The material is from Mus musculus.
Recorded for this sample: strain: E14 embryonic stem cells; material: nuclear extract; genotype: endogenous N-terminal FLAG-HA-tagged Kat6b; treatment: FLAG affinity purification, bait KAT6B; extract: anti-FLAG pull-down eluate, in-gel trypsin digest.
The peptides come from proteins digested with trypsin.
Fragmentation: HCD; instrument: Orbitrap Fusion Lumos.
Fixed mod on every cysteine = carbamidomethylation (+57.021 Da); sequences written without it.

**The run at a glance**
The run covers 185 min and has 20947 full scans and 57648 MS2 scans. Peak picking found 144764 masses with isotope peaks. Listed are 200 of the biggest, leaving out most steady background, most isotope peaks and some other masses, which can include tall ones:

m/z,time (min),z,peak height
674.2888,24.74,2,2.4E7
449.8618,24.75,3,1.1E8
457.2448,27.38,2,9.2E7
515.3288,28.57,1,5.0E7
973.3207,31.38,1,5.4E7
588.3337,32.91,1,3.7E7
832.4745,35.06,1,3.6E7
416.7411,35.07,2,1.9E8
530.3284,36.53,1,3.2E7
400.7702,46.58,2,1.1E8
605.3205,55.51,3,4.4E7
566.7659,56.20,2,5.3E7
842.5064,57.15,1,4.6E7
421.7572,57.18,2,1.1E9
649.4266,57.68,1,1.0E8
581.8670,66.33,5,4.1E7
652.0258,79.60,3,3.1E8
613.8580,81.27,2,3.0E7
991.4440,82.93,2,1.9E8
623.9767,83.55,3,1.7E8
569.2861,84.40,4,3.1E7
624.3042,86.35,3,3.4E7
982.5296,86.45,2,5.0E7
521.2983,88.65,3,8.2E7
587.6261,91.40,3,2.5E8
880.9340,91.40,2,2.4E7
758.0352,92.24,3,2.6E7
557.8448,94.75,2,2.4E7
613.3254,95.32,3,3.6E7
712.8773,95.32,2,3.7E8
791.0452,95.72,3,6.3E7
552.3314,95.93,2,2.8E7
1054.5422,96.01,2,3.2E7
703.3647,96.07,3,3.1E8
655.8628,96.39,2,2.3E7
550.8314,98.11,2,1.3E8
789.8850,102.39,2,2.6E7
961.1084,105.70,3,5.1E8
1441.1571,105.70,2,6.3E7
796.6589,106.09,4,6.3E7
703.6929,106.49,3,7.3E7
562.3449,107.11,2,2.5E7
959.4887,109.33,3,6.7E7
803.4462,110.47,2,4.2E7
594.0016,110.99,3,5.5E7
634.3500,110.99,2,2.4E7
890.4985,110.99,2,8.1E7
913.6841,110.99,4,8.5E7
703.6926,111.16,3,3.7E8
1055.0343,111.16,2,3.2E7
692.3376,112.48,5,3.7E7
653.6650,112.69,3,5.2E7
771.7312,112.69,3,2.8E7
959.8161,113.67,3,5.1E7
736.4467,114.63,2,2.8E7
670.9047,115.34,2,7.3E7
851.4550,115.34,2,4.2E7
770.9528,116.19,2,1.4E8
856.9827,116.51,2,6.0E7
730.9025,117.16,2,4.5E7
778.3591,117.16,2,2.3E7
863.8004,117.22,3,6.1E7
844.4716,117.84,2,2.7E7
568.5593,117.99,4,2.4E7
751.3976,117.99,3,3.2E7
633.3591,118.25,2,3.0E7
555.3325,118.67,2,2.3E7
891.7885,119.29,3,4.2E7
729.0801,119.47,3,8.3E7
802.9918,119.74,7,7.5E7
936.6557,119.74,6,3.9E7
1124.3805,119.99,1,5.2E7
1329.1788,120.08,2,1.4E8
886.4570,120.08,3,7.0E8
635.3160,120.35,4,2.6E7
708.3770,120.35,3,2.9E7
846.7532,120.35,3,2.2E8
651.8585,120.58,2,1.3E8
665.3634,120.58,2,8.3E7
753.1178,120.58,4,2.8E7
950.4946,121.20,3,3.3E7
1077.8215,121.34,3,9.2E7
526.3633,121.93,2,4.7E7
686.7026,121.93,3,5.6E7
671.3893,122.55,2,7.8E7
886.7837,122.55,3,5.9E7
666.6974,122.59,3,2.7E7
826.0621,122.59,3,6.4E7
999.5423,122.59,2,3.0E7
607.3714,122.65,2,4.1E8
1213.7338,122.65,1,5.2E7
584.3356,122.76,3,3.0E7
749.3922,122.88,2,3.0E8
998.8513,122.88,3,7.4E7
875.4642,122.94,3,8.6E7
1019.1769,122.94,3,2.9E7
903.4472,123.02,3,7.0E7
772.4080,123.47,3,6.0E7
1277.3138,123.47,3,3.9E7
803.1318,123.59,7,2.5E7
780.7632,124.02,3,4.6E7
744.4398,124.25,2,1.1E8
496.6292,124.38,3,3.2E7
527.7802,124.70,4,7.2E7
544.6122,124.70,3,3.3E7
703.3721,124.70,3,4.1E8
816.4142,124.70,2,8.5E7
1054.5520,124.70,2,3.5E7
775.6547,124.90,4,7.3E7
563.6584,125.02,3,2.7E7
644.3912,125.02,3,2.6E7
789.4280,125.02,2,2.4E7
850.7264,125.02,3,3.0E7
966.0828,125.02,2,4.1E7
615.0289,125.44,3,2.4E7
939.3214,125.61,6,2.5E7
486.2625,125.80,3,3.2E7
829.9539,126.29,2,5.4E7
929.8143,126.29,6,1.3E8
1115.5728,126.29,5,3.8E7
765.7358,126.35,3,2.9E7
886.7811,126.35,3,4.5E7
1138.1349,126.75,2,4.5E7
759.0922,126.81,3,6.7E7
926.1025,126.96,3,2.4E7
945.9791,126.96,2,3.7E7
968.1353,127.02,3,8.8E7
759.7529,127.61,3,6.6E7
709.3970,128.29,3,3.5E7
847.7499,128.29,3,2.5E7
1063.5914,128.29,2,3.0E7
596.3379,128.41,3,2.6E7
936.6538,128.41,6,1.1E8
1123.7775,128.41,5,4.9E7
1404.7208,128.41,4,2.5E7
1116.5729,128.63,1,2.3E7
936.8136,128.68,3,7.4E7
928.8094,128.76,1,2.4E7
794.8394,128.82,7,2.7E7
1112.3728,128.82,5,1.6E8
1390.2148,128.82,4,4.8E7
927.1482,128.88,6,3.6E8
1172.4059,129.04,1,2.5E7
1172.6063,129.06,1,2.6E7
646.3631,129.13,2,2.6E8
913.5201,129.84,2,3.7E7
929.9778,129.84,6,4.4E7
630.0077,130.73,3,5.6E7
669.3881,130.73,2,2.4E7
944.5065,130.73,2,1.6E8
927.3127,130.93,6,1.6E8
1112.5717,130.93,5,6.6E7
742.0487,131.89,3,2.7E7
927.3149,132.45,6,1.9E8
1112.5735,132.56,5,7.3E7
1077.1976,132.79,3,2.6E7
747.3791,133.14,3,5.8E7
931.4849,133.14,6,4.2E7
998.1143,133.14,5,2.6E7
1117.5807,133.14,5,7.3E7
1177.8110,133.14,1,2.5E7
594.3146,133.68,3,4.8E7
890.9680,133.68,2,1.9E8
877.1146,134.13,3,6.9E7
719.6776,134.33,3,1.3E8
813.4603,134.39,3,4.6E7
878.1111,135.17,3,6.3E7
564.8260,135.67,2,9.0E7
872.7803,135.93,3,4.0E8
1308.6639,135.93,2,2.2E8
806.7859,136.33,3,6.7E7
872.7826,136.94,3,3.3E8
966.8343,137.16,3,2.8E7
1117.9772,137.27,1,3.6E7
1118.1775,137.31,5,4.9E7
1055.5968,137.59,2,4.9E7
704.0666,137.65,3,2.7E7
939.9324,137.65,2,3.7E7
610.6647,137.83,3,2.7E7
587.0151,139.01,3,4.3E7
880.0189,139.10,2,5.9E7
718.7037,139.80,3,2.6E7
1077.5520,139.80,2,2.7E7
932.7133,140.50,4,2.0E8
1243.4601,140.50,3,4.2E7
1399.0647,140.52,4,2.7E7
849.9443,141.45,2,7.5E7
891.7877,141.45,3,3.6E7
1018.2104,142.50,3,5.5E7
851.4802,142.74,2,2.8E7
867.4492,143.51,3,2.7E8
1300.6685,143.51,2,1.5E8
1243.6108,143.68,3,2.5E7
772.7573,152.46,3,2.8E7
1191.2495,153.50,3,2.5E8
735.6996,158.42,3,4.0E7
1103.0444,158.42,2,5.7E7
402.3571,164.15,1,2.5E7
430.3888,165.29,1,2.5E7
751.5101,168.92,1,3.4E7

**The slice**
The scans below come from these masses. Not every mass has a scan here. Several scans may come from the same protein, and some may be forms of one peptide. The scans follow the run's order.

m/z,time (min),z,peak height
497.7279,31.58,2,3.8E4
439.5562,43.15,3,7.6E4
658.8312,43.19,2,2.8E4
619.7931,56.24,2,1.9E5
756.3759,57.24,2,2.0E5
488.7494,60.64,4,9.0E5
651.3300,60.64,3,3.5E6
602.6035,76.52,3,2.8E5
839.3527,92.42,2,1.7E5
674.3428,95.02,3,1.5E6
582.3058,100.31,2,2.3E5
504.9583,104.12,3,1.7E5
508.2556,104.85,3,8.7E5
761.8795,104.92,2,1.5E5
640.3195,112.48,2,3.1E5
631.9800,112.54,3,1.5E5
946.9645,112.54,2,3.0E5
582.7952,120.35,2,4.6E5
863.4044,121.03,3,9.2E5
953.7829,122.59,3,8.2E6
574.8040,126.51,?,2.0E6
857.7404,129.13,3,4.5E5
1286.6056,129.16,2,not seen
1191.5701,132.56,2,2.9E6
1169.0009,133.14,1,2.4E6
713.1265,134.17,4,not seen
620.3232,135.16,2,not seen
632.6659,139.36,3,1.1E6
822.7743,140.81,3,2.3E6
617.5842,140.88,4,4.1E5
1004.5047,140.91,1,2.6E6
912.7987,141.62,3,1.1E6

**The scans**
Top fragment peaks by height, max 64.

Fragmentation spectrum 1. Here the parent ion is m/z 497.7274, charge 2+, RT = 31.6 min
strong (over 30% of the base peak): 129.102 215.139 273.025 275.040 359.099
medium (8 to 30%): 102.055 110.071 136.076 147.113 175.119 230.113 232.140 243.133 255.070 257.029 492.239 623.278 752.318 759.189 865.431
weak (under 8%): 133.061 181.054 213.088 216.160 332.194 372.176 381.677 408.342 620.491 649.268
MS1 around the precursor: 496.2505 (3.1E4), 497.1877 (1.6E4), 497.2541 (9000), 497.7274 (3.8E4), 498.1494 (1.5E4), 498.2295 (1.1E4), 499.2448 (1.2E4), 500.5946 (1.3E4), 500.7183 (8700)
Fragment annotation:
- y_1, 147.113
- y_5, 492.239
- y_6, 623.278
- y_7, 752.318
- b_2, 243.133
- b_3, 372.176
- y_1-H2O, 129.102
- a_2, 215.139
- imm(E), 102.055
Candidate: LEEMSSGNK
Est. probability: 0.99
Protein: CCAAT/enhancer-binding protein zeta (Cebpz, P53569)

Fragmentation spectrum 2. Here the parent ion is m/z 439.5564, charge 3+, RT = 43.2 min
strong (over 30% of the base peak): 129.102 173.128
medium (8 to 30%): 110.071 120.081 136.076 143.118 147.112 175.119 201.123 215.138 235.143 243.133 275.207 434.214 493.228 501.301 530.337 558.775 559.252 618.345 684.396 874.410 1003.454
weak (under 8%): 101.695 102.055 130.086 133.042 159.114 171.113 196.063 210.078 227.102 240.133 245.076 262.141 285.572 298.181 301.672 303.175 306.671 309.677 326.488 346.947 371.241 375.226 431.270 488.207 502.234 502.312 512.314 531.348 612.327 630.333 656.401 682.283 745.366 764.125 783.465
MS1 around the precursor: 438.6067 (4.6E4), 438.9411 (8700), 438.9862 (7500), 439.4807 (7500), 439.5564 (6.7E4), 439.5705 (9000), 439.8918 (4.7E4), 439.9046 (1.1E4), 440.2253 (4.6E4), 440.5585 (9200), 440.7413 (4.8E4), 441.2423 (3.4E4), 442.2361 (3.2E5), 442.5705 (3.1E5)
Fragment annotation:
- y_1, 147.112
- y_2, 275.207
- y_4, 501.301
- y_5, 630.333
- y_6, 745.366
- y_7, 874.410
- y_8, 1003.454
- y_8++, 502.234
- y_9++, 558.775
- b_2, 201.123
- y_1-H2O, 129.102
- y_1-NH3, 130.086
- y_5-H2O, 612.327
- y_5-H2O++, 306.671
- y_8-H2O++, 493.228
- a_2, 173.128
- IE-CO internal, 215.138
- EP internal, 227.102
- IE internal, 243.133
- ED internal, 245.076
- imm(E), 102.055
Candidate: SLIEEDEPEKK
Est. probability: 0.99
Protein: CCAAT/enhancer-binding protein zeta (Cebpz, P53569)

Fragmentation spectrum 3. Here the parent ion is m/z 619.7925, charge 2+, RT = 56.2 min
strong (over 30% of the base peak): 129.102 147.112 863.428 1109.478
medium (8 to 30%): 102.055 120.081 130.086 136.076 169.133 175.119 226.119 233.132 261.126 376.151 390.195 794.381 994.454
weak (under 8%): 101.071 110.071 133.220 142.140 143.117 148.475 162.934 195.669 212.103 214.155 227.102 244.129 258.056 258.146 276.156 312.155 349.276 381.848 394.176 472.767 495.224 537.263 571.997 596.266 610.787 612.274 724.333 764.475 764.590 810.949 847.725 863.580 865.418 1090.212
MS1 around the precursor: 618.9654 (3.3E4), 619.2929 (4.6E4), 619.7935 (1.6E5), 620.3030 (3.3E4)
Fragment annotation:
- y_1, 147.112
- y_3, 394.176
- y_4, 495.224
- y_5, 596.266
- y_8, 863.428
- b_2, 261.126
- b_3, 376.151
- y_1-H2O, 129.102
- y_1-NH3, 130.086
- y_10-H2O++, 537.263
- b_3-CH4SO, 312.155
- a_2, 233.132
- parent-H2O++, 610.787
Candidate: M[Oxidation]LDPGLTTCSK
Est. probability: 0.99
Protein: CCAAT/enhancer-binding protein zeta (Cebpz, P53569)

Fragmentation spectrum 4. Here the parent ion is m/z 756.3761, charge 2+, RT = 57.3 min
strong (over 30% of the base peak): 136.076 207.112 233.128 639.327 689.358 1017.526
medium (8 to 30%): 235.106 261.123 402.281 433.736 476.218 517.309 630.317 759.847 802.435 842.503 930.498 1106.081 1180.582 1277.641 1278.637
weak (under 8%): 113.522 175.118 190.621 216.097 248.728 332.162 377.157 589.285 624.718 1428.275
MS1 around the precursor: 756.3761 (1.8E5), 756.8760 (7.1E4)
Fragment annotation:
- y_1, 175.118
- y_3, 402.281
- y_4, 517.309
- y_6, 689.358
- y_7, 802.435
- y_8, 930.498
- y_9, 1017.526
- y_10, 1180.582
- y_11, 1277.641
- y_11++, 639.327
- b_2, 235.106
- b_3, 332.162
- y_11-H2O++, 630.317
- a_2, 207.112
- SQ internal, 216.097
- YP-CO internal, 233.128
- YP internal, 261.123
- imm(Y), 136.076
- y_11 M+1, 1278.637
Candidate: AYPYSQIGDDKVR
Est. probability: 0.99
Protein: CCAAT/enhancer-binding protein zeta (Cebpz, P53569)

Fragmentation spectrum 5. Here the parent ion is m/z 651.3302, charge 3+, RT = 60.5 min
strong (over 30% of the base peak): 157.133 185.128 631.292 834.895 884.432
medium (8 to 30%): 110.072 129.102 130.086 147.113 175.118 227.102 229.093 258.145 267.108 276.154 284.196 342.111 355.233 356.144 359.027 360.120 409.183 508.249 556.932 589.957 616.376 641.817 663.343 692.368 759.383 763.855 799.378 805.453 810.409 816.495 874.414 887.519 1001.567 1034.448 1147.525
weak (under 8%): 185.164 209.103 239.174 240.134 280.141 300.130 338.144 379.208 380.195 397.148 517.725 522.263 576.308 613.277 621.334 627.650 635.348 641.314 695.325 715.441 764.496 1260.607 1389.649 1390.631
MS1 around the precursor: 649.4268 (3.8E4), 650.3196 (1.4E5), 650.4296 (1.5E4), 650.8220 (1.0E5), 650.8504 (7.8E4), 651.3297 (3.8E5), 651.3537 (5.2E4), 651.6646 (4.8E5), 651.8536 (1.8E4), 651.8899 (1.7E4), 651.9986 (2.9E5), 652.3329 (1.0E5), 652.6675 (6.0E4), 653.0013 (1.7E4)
Fragment annotation:
- y_1, 147.113
- y_2, 276.154
- y_5, 631.292
- y_6, 759.383
- y_6++, 380.195
- y_7, 874.414
- y_8, 1034.448
- y_8++, 517.725
- y_9, 1147.525
- y_10, 1260.607
- y_11, 1389.649
- y_11++, 695.325
- y_12++, 763.855
- y_13++, 799.378
- y_14++, 834.895
- y_14+++, 556.932
- y_15++, 884.432
- y_15+++, 589.957
- y_16+++, 627.650
- b_2, 185.128
- b_3, 284.196
- b_4, 355.233
- b_7, 692.368
- b_8, 805.453
- y_1-H2O, 129.102
- y_1-NH3, 130.086
- y_2-H2O, 258.145
- y_5-H2O, 613.277
- a_2, 157.133
- AH internal, 209.103
- PE internal, 227.102
- HE internal, 267.108
- AAH internal, 280.141
- AHE internal, 338.144
- PEE internal, 356.144
- VAAH internal, 379.208
- AAHE internal, 409.183
- imm(H), 110.072
Candidate: ALVAAHELLCDKPEEEK
Est. probability: 0.99
Protein: CCAAT/enhancer-binding protein zeta (Cebpz, P53569)

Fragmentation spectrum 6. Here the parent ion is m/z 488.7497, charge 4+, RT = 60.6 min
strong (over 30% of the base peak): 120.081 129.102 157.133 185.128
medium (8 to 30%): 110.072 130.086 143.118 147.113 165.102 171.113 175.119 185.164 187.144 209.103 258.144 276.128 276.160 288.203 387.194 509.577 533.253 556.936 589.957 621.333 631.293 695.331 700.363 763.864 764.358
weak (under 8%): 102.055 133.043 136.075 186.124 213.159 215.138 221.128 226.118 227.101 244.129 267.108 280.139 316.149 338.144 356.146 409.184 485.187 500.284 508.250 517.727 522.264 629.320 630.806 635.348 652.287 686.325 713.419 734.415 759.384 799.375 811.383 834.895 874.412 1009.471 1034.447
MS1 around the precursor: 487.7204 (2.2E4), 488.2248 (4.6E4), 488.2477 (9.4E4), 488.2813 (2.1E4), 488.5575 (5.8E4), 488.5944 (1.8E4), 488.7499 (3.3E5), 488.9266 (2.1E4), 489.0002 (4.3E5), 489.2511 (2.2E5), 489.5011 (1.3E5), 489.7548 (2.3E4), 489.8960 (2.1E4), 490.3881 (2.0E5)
The same neutral mass as scan 5, at another charge and at about the same time. Recurring here: scan 5's y_8, y_8++, y_11++, y_12++, y_13++, y_14++, y_14+++ and y_15+++.
Fragment annotation:
- y_1, 147.113
- y_2, 276.160
- y_5, 631.293
- y_5++, 316.149
- y_6, 759.384
- y_7, 874.412
- y_8, 1034.447
- y_8++, 517.727
- y_10++, 630.806
- y_11++, 695.331
- y_12++, 763.864
- y_12+++, 509.577
- y_13++, 799.375
- y_13+++, 533.253
- y_14++, 834.895
- y_14+++, 556.936
- y_15+++, 589.957
- b_2, 185.128
- y_1-H2O, 129.102
- y_1-NH3, 130.086
- y_2-H2O, 258.144
- y_3-H2O, 387.194
- y_11-H2O++, 686.325
- a_2, 157.133
- VA-CO internal, 143.118
- VA internal, 171.113
- LV-CO internal, 185.164
- AH internal, 209.103
- LV internal, 213.159
- PE internal, 227.101
- DK internal, 244.129
- HE internal, 267.108
- AAH internal, 280.139
- AHE internal, 338.144
- PEE internal, 356.146
- AAHE internal, 409.184
- PEEE internal, 485.187
- imm(E), 102.055
- imm(H), 110.072
- imm(C(cam)), 133.043
Candidate: ALVAAHELLCDKPEEEK
Est. probability: 0.99
Protein: CCAAT/enhancer-binding protein zeta (Cebpz, P53569)

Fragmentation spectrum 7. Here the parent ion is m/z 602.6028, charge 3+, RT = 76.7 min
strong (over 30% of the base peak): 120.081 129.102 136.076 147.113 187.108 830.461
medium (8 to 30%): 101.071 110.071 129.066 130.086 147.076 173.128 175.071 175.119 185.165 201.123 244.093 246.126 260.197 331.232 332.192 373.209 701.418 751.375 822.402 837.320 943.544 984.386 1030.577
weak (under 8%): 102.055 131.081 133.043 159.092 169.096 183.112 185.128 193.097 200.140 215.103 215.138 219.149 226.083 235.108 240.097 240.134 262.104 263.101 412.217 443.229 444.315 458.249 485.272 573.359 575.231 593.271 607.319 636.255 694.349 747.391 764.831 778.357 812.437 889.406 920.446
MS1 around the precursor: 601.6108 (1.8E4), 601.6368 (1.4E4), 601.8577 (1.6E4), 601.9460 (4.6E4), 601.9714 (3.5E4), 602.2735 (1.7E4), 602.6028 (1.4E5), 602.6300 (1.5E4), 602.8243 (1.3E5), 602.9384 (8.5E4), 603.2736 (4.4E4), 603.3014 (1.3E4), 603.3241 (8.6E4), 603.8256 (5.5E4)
Fragment annotation:
- y_1, 147.113
- y_3, 332.192
- y_5, 607.319
- y_6, 694.349
- y_7, 751.375
- y_8, 822.402
- b_5, 575.231
- b_7, 837.320
- b_8, 984.386
- y_1-H2O, 129.102
- y_1-NH3, 130.086
- y_4-NH3, 443.229
- imm(Q), 101.071
- imm(E), 102.055
- imm(F), 120.081
Candidate: KSEDDFDFAGSFQGQK
Est. probability: 0.99
Protein: CCAAT/enhancer-binding protein zeta (Cebpz, P53569)
Probably co-isolated: SSSLEQELALK/2 at m/z 602.82, with b_2 175.071, y_2 260.197, b_3 262.104, y_3 331.232, y_4 444.315, y_5 573.359, y_6 701.418, y_7 830.461, y_8 943.544, y_9 1030.577

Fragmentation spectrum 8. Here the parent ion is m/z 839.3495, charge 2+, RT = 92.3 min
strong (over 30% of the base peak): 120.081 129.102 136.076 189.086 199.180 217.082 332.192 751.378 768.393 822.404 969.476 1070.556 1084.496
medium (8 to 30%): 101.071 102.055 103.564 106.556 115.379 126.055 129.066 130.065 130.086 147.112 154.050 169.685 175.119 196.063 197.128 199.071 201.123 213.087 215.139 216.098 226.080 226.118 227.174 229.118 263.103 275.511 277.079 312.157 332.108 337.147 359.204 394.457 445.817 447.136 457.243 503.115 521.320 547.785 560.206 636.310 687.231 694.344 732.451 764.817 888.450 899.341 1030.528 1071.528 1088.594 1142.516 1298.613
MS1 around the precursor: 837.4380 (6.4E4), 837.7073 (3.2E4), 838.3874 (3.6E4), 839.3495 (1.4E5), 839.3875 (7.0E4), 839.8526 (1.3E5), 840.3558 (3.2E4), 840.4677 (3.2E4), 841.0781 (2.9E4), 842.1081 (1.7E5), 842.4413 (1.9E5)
Relative to scan 7, the neutral mass is about 128.10 Da lighter. Shared peaks include scan 7's y_1, y_3, y_6, y_7 and y_8. Moved by the same mass: scan 7's b_5 to 447.136 (b_4 here).
Fragment annotation:
- y_1, 147.112
- y_3, 332.192
- y_6, 694.344
- y_7, 751.378
- y_8, 822.404
- y_9, 969.476
- y_10, 1084.496
- b_2, 217.082
- b_3, 332.108
- b_4, 447.136
- y_1-H2O, 129.102
- y_1-NH3, 130.086
- b_2-H2O, 199.071
- a_2, 189.086
- AG internal, 129.066
- AGS internal, 216.098
- DF internal, 263.103
- imm(Q), 101.071
- imm(E), 102.055
- imm(F), 120.081
Candidate: SEDDFDFAGSFQGQK
Est. probability: 0.90
Protein: CCAAT/enhancer-binding protein zeta (Cebpz, P53569)

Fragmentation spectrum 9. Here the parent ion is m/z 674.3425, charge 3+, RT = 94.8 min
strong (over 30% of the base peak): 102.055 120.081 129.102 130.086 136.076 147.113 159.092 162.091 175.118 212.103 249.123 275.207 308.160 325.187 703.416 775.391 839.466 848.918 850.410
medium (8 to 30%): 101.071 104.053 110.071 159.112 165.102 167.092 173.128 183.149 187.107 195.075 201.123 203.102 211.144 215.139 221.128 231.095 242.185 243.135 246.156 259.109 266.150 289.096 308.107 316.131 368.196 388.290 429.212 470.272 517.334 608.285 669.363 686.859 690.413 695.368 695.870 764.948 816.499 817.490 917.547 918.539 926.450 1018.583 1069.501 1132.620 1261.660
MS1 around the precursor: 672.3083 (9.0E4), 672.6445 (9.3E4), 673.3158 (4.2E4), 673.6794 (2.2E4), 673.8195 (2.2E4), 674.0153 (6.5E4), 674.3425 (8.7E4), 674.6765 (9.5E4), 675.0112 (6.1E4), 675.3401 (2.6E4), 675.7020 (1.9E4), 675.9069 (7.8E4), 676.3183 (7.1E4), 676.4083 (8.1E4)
Fragment annotation:
- y_1, 147.113
- y_2, 275.207
- y_3, 388.290
- y_4, 517.334
- y_5, 703.416
- y_6, 816.499
- y_7, 917.547
- y_8, 1018.583
- y_9, 1132.620
- y_10, 1261.660
- y_12++, 695.368
- y_13++, 775.391
- y_14++, 848.918
- b_2, 212.103
- b_3, 325.187
- y_1-H2O, 129.102
- y_1-NH3, 130.086
- y_12-NH3++, 686.859
- b_2-NH3, 195.075
- b_3-NH3, 308.160
- PL-CO internal, 183.149
- TT internal, 203.102
- PL internal, 211.144
- TL internal, 215.139
- LK internal, 242.185
- EL internal, 243.135
- CGA internal, 289.096
- FC internal, 308.107
- WE internal, 316.131
- LWE internal, 429.212
- imm(E), 102.055
- imm(F), 120.081
- imm(W), 159.092
Candidate: NPLFCGAENTTLWELKK
Est. probability: 0.99
Protein: CCAAT/enhancer-binding protein zeta (Cebpz, P53569)

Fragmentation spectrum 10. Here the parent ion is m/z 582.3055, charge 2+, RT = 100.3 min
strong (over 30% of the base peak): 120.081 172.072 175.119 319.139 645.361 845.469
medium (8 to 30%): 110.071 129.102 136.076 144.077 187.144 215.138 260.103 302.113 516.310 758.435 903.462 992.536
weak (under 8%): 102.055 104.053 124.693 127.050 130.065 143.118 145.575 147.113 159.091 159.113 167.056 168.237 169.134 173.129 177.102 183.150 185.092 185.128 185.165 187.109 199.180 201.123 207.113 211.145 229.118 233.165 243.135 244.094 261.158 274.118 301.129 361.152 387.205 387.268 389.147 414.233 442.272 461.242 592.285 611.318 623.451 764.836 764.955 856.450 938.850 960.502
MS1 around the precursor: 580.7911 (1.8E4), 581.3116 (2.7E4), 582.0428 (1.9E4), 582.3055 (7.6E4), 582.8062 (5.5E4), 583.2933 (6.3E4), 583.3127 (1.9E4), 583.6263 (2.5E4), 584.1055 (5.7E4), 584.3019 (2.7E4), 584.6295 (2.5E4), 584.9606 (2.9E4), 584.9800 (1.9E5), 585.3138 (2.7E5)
Fragment annotation:
- y_1, 175.119
- y_3, 387.268
- y_4, 516.310
- y_5, 645.361
- y_6, 758.435
- y_7, 845.469
- y_8, 992.536
- b_2, 172.072
- b_3, 319.139
- y_7-H2O++, 414.233
- b_3-H2O, 301.129
- b_3-NH3, 302.113
- b_4-NH3, 389.147
- a_2, 144.077
- SL-CO internal, 173.129
- SL internal, 201.123
- LE-CO internal, 215.138
- EV internal, 229.118
- LE internal, 243.135
- imm(E), 102.055
- imm(F), 120.081
Candidate: NGFSLEEVLR
Est. probability: 0.99
Protein: CCAAT/enhancer-binding protein zeta (Cebpz, P53569)

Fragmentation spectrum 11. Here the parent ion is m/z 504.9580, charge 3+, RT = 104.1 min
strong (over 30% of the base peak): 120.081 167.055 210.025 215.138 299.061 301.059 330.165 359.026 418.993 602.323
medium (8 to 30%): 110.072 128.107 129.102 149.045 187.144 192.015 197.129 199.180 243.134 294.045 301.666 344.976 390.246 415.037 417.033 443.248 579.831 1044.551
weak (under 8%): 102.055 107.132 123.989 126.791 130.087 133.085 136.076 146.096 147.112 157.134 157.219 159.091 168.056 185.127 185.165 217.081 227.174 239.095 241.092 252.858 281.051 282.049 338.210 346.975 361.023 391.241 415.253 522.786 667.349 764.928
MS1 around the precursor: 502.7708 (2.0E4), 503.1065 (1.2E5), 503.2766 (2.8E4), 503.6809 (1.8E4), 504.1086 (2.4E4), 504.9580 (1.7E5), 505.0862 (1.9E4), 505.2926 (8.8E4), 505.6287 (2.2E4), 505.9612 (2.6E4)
Fragment annotation:
- y_1, 147.112
- y_3, 390.246
- y_5, 602.323
- y_5++, 301.666
- y_9, 1044.551
- y_9++, 522.786
- b_2, 243.134
- y_1-H2O, 129.102
- y_1-NH3, 130.087
- b_3-H2O, 338.210
- a_1, 102.055
- a_2, 215.138
- ITD internal, 330.165
- LITD internal, 443.248
Candidate: ELLITDLLPDSRK
Est. probability: 0.90
Protein: CCAAT/enhancer-binding protein zeta (Cebpz, P53569)

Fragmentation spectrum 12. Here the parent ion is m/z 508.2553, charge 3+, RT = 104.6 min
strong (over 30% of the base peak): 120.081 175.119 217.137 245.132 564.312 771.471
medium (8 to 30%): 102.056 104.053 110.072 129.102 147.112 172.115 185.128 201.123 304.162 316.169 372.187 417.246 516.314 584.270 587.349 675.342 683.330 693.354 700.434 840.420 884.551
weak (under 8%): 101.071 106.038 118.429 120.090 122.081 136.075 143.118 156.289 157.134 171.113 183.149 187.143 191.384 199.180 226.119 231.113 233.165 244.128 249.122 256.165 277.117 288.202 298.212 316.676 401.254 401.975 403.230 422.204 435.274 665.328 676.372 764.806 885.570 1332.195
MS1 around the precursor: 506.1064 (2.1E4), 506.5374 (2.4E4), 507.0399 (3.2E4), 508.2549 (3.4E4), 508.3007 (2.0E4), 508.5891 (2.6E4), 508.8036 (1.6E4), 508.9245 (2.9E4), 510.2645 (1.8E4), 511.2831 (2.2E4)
Fragment annotation:
- y_1, 175.119
- y_2, 304.162
- y_3, 417.246
- y_4, 564.312
- y_5, 693.354
- y_6, 840.420
- b_2, 244.128
- b_3, 372.187
- b_5, 584.270
- b_6, 683.330
- y_5-H2O, 675.342
- b_2-H2O, 226.119
- b_6-H2O, 665.328
- imm(Q), 101.071
- imm(E), 102.056
- imm(F), 120.081
Candidate: DKQPDVFEFLER
Est. probability: 0.99
Protein: CCAAT/enhancer-binding protein zeta (Cebpz, P53569)

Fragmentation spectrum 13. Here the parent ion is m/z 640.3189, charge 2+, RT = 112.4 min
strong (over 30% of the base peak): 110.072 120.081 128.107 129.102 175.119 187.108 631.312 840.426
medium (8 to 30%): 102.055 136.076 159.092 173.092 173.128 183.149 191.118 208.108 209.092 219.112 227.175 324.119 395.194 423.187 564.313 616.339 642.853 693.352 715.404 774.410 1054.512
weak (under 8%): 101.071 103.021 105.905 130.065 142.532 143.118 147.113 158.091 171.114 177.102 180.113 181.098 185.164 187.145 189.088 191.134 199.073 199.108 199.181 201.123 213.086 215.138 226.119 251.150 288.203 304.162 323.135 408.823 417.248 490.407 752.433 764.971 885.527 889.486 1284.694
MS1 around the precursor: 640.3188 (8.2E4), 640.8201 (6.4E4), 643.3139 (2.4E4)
Relative to scan 12, the neutral mass is about 243.12 Da lighter. Recurring here: that scan's y_1, y_2, y_3, y_4, y_5 and y_6.
Fragment annotation:
- y_1, 175.119
- y_2, 304.162
- y_3, 417.248
- y_4, 564.313
- y_5, 693.352
- y_6, 840.426
- y_8, 1054.512
- b_2, 226.119
- y_1-NH3, 158.091
- b_2-H2O, 208.108
- b_2-NH3, 209.092
- b_3-H2O, 323.135
- b_3-NH3, 324.119
- b_4-NH3, 423.187
- a_1, 101.071
- parent-H2O++, 631.312
- PD internal, 213.086
- imm(E), 102.055
- imm(F), 120.081
Candidate: QPDVFEFLER
Est. probability: 0.99
Protein: CCAAT/enhancer-binding protein zeta (Cebpz, P53569)

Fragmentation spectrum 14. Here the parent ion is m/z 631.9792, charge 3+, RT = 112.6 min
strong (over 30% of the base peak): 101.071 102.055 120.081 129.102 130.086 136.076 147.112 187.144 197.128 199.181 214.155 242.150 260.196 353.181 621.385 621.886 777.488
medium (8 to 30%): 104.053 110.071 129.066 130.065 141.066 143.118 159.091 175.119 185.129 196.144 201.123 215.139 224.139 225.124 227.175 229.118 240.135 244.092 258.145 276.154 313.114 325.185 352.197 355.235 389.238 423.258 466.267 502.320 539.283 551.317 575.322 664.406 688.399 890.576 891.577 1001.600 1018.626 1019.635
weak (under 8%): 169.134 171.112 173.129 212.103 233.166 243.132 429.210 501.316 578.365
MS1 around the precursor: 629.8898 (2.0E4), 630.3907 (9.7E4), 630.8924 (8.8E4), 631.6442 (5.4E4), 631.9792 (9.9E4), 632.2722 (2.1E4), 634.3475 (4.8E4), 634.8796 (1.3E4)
Fragment annotation:
- y_1, 147.112
- y_2, 260.196
- y_3, 389.238
- y_4, 575.322
- y_5, 688.399
- b_2, 212.103
- b_3, 325.185
- y_1-H2O, 129.102
- y_1-NH3, 130.086
- imm(E), 102.055
- imm(F), 120.081
- imm(W), 159.091
Candidate: NPLFCGAENTTLWELK at M+1
Est. probability: 0.90
Protein: CCAAT/enhancer-binding protein zeta (Cebpz, P53569)

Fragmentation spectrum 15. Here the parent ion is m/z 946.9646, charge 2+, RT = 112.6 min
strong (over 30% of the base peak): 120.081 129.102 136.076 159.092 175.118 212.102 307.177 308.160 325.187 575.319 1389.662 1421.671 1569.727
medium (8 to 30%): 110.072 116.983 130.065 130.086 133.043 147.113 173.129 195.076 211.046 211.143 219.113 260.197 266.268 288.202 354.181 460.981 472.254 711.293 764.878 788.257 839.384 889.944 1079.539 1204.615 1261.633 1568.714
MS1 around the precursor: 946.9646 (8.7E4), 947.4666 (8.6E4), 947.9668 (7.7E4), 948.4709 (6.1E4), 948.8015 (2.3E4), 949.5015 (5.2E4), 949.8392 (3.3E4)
Compared with scan 9, the neutral mass is about 128.09 Da lighter. Shared peaks include that scan's b_2, b_3 and y_1. Shifted by that mass: that scan's y_3 to 260.197 (y_2 here), y_5 to 575.319 (y_4 here).
Fragment annotation:
- y_1, 147.113
- y_2, 260.197
- y_4, 575.319
- y_10, 1204.615
- y_11, 1261.633
- y_12, 1421.671
- y_15++, 889.944
- b_2, 212.102
- b_3, 325.187
- b_4, 472.254
- y_1-H2O, 129.102
- y_1-NH3, 130.086
- b_2-NH3, 195.076
- b_3-H2O, 307.177
- b_3-NH3, 308.160
- PL internal, 211.143
- imm(F), 120.081
- imm(C(cam)), 133.043
- imm(W), 159.092
Candidate: NPLFCGAENTTLWELK
Est. probability: 0.99
Protein: CCAAT/enhancer-binding protein zeta (Cebpz, P53569)

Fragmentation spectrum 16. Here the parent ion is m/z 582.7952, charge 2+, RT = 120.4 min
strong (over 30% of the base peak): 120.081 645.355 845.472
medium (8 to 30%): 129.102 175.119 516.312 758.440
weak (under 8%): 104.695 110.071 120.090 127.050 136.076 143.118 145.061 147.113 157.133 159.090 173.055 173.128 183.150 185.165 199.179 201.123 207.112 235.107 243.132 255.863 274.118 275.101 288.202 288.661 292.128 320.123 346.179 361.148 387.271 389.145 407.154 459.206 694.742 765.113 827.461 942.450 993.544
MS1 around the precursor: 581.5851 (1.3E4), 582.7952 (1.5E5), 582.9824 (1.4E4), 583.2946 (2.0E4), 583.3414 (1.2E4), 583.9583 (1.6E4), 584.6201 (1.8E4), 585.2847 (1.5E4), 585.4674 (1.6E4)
Against scan 10, the neutral mass is about 0.98 Da heavier. Shared peaks include scan 10's y_1, y_3, y_4, y_5, y_6 and y_7. Shifted by that mass: that scan's b_2 to 173.055, b_3 to 320.123.
Fragment annotation:
- y_1, 175.119
- y_2, 288.202
- y_3, 387.271
- y_4, 516.312
- y_5, 645.355
- y_6, 758.440
- y_7, 845.472
- b_2, 173.055
- b_3, 320.123
- b_4, 407.154
- y_7-H2O, 827.461
- b_4-H2O, 389.145
- a_2, 145.061
- a_3, 292.128
- SL-CO internal, 173.128
- SL internal, 201.123
- FS-CO internal, 207.112
- FS internal, 235.107
- LE internal, 243.132
- SLEE internal, 459.206
- imm(F), 120.081
Candidate: N[Deamidated]GFSLEEVLR
Est. probability: 0.98
Protein: CCAAT/enhancer-binding protein zeta (Cebpz, P53569)

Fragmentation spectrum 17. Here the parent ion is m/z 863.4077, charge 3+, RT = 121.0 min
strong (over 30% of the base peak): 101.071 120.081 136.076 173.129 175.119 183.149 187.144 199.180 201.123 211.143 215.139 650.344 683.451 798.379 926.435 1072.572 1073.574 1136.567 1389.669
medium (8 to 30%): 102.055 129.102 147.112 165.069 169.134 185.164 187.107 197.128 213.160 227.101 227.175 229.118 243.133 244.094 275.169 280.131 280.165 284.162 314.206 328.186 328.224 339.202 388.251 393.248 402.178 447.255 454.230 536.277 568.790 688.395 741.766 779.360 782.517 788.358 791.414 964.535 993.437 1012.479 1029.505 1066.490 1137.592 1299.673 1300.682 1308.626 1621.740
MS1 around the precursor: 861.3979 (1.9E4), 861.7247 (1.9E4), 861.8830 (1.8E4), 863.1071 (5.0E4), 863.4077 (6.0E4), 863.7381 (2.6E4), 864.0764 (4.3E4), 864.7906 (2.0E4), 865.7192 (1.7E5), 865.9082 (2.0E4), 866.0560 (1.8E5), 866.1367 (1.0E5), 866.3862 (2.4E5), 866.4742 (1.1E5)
Fragment annotation:
- y_1, 175.119
- y_4, 536.277
- y_6, 798.379
- y_7, 926.435
- y_9, 1136.567
- y_9++, 568.790
- y_11, 1308.626
- b_2, 215.139
- b_3, 328.224
- b_7, 788.358
- b_9, 1029.505
- y_9-CH4SO, 1072.572
- b_2-H2O, 197.128
- b_9-NH3, 1012.479
- a_2, 187.144
- PLQ internal, 339.202
- CIQ internal, 402.178
- DPLQ internal, 454.230
- imm(Q), 101.071
- imm(E), 102.055
- imm(F), 120.081
- imm(Y), 136.076
- y_9-CH4SO M+1, 1073.574
Candidate: TILEGNCIQYSGDPLQDFTLM[Oxidation]R at M+1
Est. probability: 0.90
Protein: CCAAT/enhancer-binding protein zeta (Cebpz, P53569)

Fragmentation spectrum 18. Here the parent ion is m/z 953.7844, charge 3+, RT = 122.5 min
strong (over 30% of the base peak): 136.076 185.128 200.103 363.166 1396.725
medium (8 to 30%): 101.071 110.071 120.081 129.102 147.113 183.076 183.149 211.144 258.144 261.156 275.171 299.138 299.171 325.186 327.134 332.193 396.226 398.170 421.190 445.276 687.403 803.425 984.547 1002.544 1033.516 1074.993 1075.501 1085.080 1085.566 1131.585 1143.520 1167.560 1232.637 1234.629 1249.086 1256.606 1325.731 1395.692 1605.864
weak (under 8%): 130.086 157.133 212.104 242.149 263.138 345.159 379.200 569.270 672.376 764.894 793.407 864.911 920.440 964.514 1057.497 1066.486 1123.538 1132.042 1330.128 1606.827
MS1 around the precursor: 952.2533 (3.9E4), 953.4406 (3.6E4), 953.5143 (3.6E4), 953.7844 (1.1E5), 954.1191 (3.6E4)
Fragment annotation:
- y_1, 147.113
- y_2, 261.156
- y_3, 332.193
- y_4, 445.276
- y_10, 1143.520
- y_11, 1256.606
- y_18++, 1075.501
- y_19++, 1132.042
- y_20++, 1167.560
- y_21++, 1249.086
- b_2, 200.103
- b_3, 363.166
- y_1-H2O, 129.102
- y_1-NH3, 130.086
- y_18-H2O++, 1066.486
- b_2-NH3, 183.076
- b_3-H2O, 345.159
- AI-CO internal, 157.133
- AI internal, 185.128
- YY-CO internal, 299.138
- LAN internal, 299.171
- YY internal, 327.134
- YYA internal, 398.170
- ICF internal, 421.190
- imm(Q), 101.071
- imm(H), 110.071
- imm(F), 120.081
- imm(Y), 136.076
Candidate: AQYYAICFLN[Deamidated]QMVLSHEESELANK
Est. probability: 0.35
Runners-up: AQYYAICFLNQ[Deamidated]MVLSHEESELANK (0.25)
Protein: CCAAT/enhancer-binding protein zeta (Cebpz, P53569), if the peptide is right

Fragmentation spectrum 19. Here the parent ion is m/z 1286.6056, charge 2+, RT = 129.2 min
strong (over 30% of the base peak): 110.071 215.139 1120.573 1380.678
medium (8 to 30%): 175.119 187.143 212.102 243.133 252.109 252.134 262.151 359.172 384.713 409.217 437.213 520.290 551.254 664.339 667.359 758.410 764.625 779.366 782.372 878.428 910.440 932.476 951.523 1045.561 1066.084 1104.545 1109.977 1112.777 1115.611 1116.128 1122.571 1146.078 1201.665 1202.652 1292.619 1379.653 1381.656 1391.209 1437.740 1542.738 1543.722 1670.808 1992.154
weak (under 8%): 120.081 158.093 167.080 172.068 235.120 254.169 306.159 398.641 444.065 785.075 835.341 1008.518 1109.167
Fragment annotation:
- y_1, 175.119
- y_2, 306.159
- y_4, 520.290
- y_5, 667.359
- y_6, 782.372
- y_7, 910.440
- y_9, 1120.573
- y_11, 1292.619
- y_12, 1379.653
- y_13, 1542.738
- y_14, 1670.808
- b_2, 215.139
- y_1-NH3, 158.093
- a_2, 187.143
- imm(F), 120.081
Candidate: TILEGN[Deamidated]CIQYSGDPLQDFTLMR
Est. probability: 0.65
Runners-up: TILEGNCIQ[Deamidated]YSGDPLQDFTLMR (0.10); TILEGNCIQYSGDPLQDFTLMR at M+1 (0.10)
Protein: CCAAT/enhancer-binding protein zeta (Cebpz, P53569)

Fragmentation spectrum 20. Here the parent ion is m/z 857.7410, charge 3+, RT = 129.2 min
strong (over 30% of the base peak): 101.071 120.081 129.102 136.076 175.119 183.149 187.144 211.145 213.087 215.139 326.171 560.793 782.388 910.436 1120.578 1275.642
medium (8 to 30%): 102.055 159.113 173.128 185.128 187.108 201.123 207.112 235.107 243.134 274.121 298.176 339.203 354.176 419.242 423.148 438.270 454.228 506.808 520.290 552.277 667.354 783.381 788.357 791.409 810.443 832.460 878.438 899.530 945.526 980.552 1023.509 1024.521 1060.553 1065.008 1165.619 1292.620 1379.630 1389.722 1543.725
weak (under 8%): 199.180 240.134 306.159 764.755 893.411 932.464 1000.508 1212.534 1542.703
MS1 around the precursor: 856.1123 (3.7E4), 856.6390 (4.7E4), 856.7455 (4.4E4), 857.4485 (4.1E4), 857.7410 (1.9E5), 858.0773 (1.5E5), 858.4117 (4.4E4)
Fragment annotation:
- y_1, 175.119
- y_2, 306.159
- y_3, 419.242
- y_4, 520.290
- y_5, 667.354
- y_6, 782.388
- y_7, 910.436
- y_9, 1120.578
- y_9++, 560.793
- y_11, 1292.620
- y_13, 1542.703
- b_2, 215.139
- b_7, 788.357
- y_7-NH3, 893.411
- y_9-NH3++, 552.277
- a_2, 187.144
- PL-CO internal, 183.149
- PL internal, 211.145
- DP internal, 213.087
- LE internal, 243.134
- CI internal, 274.121
- DPL internal, 326.171
- PLQ internal, 339.203
- YSGD internal, 423.148
- DPLQ internal, 454.228
- imm(Q), 101.071
- imm(E), 102.055
- imm(F), 120.081
- imm(Y), 136.076
Candidate: TILEGNCIQYSGDPLQDFTLMR
Est. probability: 0.99
Protein: CCAAT/enhancer-binding protein zeta (Cebpz, P53569)

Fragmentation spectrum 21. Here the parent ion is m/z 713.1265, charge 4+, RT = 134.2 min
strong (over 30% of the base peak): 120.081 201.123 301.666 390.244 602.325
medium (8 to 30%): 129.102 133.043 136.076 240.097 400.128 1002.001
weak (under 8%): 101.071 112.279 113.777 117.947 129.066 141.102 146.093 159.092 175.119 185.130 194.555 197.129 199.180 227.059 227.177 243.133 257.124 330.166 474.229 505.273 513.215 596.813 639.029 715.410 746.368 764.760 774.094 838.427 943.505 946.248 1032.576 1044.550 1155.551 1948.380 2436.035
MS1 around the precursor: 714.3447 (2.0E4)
Fragment annotation:
- y_3, 390.244
- y_4, 505.273
- y_5, 602.325
- y_5++, 301.666
- y_6, 715.410
- b_2, 257.124
- y_1-H2O, 129.102
- b_2-NH3, 240.097
- b_3-NH3, 400.128
- b_4-NH3, 513.215
- b_17-H2O++, 1002.001
- a_1, 101.071
- AL internal, 185.130
- EL internal, 243.133
- LDT internal, 330.166
- imm(F), 120.081
- imm(C(cam)), 133.043
Candidate: QQCLMALDTFKELLITDLLPDSRK at M+1
Est. probability: 0.90
Protein: CCAAT/enhancer-binding protein zeta (Cebpz, P53569)

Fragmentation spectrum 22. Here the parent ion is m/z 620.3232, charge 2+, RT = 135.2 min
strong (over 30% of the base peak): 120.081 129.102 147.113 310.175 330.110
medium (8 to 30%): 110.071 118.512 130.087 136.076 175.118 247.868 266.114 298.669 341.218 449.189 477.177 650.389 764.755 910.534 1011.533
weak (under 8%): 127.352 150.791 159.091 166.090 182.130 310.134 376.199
Fragment annotation:
- y_1, 147.113
- y_2, 310.175
- y_5, 650.389
- y_7, 910.534
- b_3, 330.110
- b_4, 477.177
- y_1-H2O, 129.102
- y_1-NH3, 130.087
- b_3-CH4SO, 266.114
- LNL internal, 341.218
- imm(F), 120.081
- imm(Y), 136.076
Candidate: [Gln->pyro-Glu]-QAM[Oxidation]FLNLIYK
Est. probability: 0.99
Protein: CCAAT/enhancer-binding protein zeta (Cebpz, P53569)

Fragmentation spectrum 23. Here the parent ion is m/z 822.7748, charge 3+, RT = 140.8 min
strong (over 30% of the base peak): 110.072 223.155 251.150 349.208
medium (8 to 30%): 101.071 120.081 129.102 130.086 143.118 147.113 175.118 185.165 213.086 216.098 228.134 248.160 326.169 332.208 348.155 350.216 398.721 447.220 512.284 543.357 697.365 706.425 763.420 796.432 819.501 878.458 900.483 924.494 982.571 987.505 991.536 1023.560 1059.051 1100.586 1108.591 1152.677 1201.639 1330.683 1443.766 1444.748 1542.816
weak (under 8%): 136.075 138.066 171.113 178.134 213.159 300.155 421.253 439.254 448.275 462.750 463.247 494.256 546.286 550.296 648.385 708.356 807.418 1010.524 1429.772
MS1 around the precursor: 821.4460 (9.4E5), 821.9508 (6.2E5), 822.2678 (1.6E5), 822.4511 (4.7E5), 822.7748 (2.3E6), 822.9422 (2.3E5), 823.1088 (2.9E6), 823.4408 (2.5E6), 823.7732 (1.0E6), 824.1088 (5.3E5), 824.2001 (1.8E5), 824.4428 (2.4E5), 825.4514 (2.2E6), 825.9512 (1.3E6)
Fragment annotation:
- y_1, 147.113
- y_2, 248.160
- y_3, 349.208
- y_4, 448.275
- y_6, 648.385
- y_7, 763.420
- y_8, 900.483
- y_9, 987.505
- y_9++, 494.256
- y_10, 1100.586
- y_11, 1201.639
- y_12, 1330.683
- y_13, 1443.766
- y_19++, 1059.051
- y_20++, 1108.591
- b_2, 251.150
- b_3, 350.216
- b_4, 421.253
- b_5, 550.296
- b_6, 697.365
- b_7, 796.432
- b_7++, 398.721
- b_8, 924.494
- b_8++, 462.750
- b_9, 1023.560
- b_9++, 512.284
- y_1-H2O, 129.102
- y_1-NH3, 130.086
- b_3-H2O, 332.208
- a_2, 223.155
- VA-CO internal, 143.118
- VA internal, 171.113
- LV-CO internal, 185.165
- LV internal, 213.159
- VQ internal, 228.134
- VAE internal, 300.155
- AEF internal, 348.155
- VAEF internal, 447.220
- imm(Q), 101.071
- imm(H), 110.072
- imm(F), 120.081
- b_8++ M+1, 463.247
Candidate: HLVAEFVQVLETLSHDSLVTTK
Est. probability: 0.99
Protein: CCAAT/enhancer-binding protein zeta (Cebpz, P53569)

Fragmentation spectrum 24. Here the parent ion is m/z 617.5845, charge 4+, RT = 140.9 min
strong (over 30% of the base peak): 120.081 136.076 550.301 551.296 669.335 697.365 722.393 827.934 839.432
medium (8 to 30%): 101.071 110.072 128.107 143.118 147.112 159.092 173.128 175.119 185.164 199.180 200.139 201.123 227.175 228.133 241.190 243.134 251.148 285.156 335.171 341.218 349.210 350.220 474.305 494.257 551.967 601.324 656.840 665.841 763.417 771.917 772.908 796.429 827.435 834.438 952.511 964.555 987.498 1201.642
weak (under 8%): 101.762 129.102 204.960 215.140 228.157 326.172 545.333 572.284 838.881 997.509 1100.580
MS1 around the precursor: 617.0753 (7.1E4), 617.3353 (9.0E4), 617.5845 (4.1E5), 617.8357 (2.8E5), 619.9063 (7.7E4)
Fragment annotation:
- y_1, 147.112
- y_3, 349.210
- y_7, 763.417
- y_9, 987.498
- y_9++, 494.257
- y_10, 1100.580
- y_11, 1201.642
- y_11++, 601.324
- y_12++, 665.841
- y_13++, 722.393
- y_14++, 771.917
- b_2, 251.148
- b_3, 350.220
- b_5, 550.301
- b_6, 697.365
- b_7, 796.429
- y_1-H2O, 129.102
- y_12-H2O++, 656.840
- y_15-NH3++, 827.435
- LS-CO internal, 173.128
- VQ-CO internal, 200.139
- LS internal, 201.123
- TL internal, 215.140
- VQ internal, 228.133
- LE internal, 243.134
- QVL internal, 341.218
- imm(Q), 101.071
- imm(H), 110.072
- imm(F), 120.081
- y_15-NH3++ M+1, 827.934
Candidate: HLVAEFVQVLETLSHDSLVTTK at M+1
Est. probability: 0.98
Protein: CCAAT/enhancer-binding protein zeta (Cebpz, P53569)

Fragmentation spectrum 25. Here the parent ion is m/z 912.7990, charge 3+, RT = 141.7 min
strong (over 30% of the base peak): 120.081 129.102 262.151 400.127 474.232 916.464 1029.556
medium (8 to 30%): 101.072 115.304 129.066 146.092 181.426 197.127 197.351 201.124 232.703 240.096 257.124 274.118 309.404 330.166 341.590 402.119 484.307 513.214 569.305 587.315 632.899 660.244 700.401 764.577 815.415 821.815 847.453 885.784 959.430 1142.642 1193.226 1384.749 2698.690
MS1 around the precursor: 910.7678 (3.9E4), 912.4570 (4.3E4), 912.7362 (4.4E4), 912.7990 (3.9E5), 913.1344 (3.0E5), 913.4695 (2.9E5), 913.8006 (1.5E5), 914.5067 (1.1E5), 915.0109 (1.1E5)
Fragment annotation:
- y_2, 262.151
- y_4, 474.232
- y_5, 587.315
- y_6, 700.401
- y_7, 815.415
- y_8, 916.464
- y_9, 1029.556
- y_10, 1142.642
- y_12, 1384.749
- b_2, 257.124
- y_5-H2O, 569.305
- b_2-NH3, 240.096
- b_3-NH3, 400.127
- b_4-NH3, 513.214
- b_5-NH3, 660.244
- a_1, 101.072
- LDT internal, 330.166
- imm(F), 120.081
Candidate: QQCLM[Oxidation]ALDTFKELLITDLLPDSR
Est. probability: 0.90
Protein: CCAAT/enhancer-binding protein zeta (Cebpz, P53569)

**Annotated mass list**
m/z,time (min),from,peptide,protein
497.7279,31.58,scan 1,LEEMSSGNK,Cebpz
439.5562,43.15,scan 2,SLIEEDEPEKK,Cebpz
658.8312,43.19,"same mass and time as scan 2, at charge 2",SLIEEDEPEKK,Cebpz
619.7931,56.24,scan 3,M[Oxidation]LDPGLTTCSK,Cebpz
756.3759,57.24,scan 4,AYPYSQIGDDKVR,Cebpz
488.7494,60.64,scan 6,ALVAAHELLCDKPEEEK,Cebpz
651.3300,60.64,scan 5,ALVAAHELLCDKPEEEK,Cebpz
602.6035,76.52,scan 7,KSEDDFDFAGSFQGQK,Cebpz
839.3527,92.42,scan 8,SEDDFDFAGSFQGQK,Cebpz
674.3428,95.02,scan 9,NPLFCGAENTTLWELKK,Cebpz
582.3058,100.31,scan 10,NGFSLEEVLR,Cebpz
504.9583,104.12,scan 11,ELLITDLLPDSRK,Cebpz
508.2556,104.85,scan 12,DKQPDVFEFLER,Cebpz
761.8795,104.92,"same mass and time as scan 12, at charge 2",DKQPDVFEFLER,Cebpz
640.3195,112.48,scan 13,QPDVFEFLER,Cebpz
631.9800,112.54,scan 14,NPLFCGAENTTLWELK at M+1,Cebpz
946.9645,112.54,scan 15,NPLFCGAENTTLWELK,Cebpz
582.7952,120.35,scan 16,N[Deamidated]GFSLEEVLR,Cebpz
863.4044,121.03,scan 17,TILEGNCIQYSGDPLQDFTLM[Oxidation]R at M+1,Cebpz
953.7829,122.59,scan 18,AQYYAICFLN[Deamidated]QMVLSHEESELANK (only a guess),"Cebpz, if the peptide is right"
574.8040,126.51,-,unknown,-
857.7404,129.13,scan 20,TILEGNCIQYSGDPLQDFTLMR,Cebpz
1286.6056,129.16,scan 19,TILEGN[Deamidated]CIQYSGDPLQDFTLMR (uncertain),Cebpz
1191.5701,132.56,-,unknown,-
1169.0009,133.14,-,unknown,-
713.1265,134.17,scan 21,QQCLMALDTFKELLITDLLPDSRK at M+1,Cebpz
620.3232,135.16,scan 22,[Gln->pyro-Glu]-QAM[Oxidation]FLNLIYK,Cebpz
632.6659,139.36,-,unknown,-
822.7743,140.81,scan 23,HLVAEFVQVLETLSHDSLVTTK,Cebpz
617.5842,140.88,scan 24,HLVAEFVQVLETLSHDSLVTTK at M+1,Cebpz
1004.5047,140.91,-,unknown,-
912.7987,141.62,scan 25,QQCLM[Oxidation]ALDTFKELLITDLLPDSR,Cebpz

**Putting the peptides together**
- Scans 1, 2, 3, 4, 5, 6, 7, 8, 9, 10, 11, 12, 13, 14, 15, 16, 17, 19, 20, 21, 22, 23, 24 and 25: 18 peptides of CCAAT/enhancer-binding protein zeta (Cebpz, P53569). These scans cover residues 38-47, 99-109, 161-172, 280-303, 315-323, 341-362, 365-381, 493-505, 552-572, 703-719, 734-755 and 948-963 of its 1052 residues. Scan 18 may belong here too.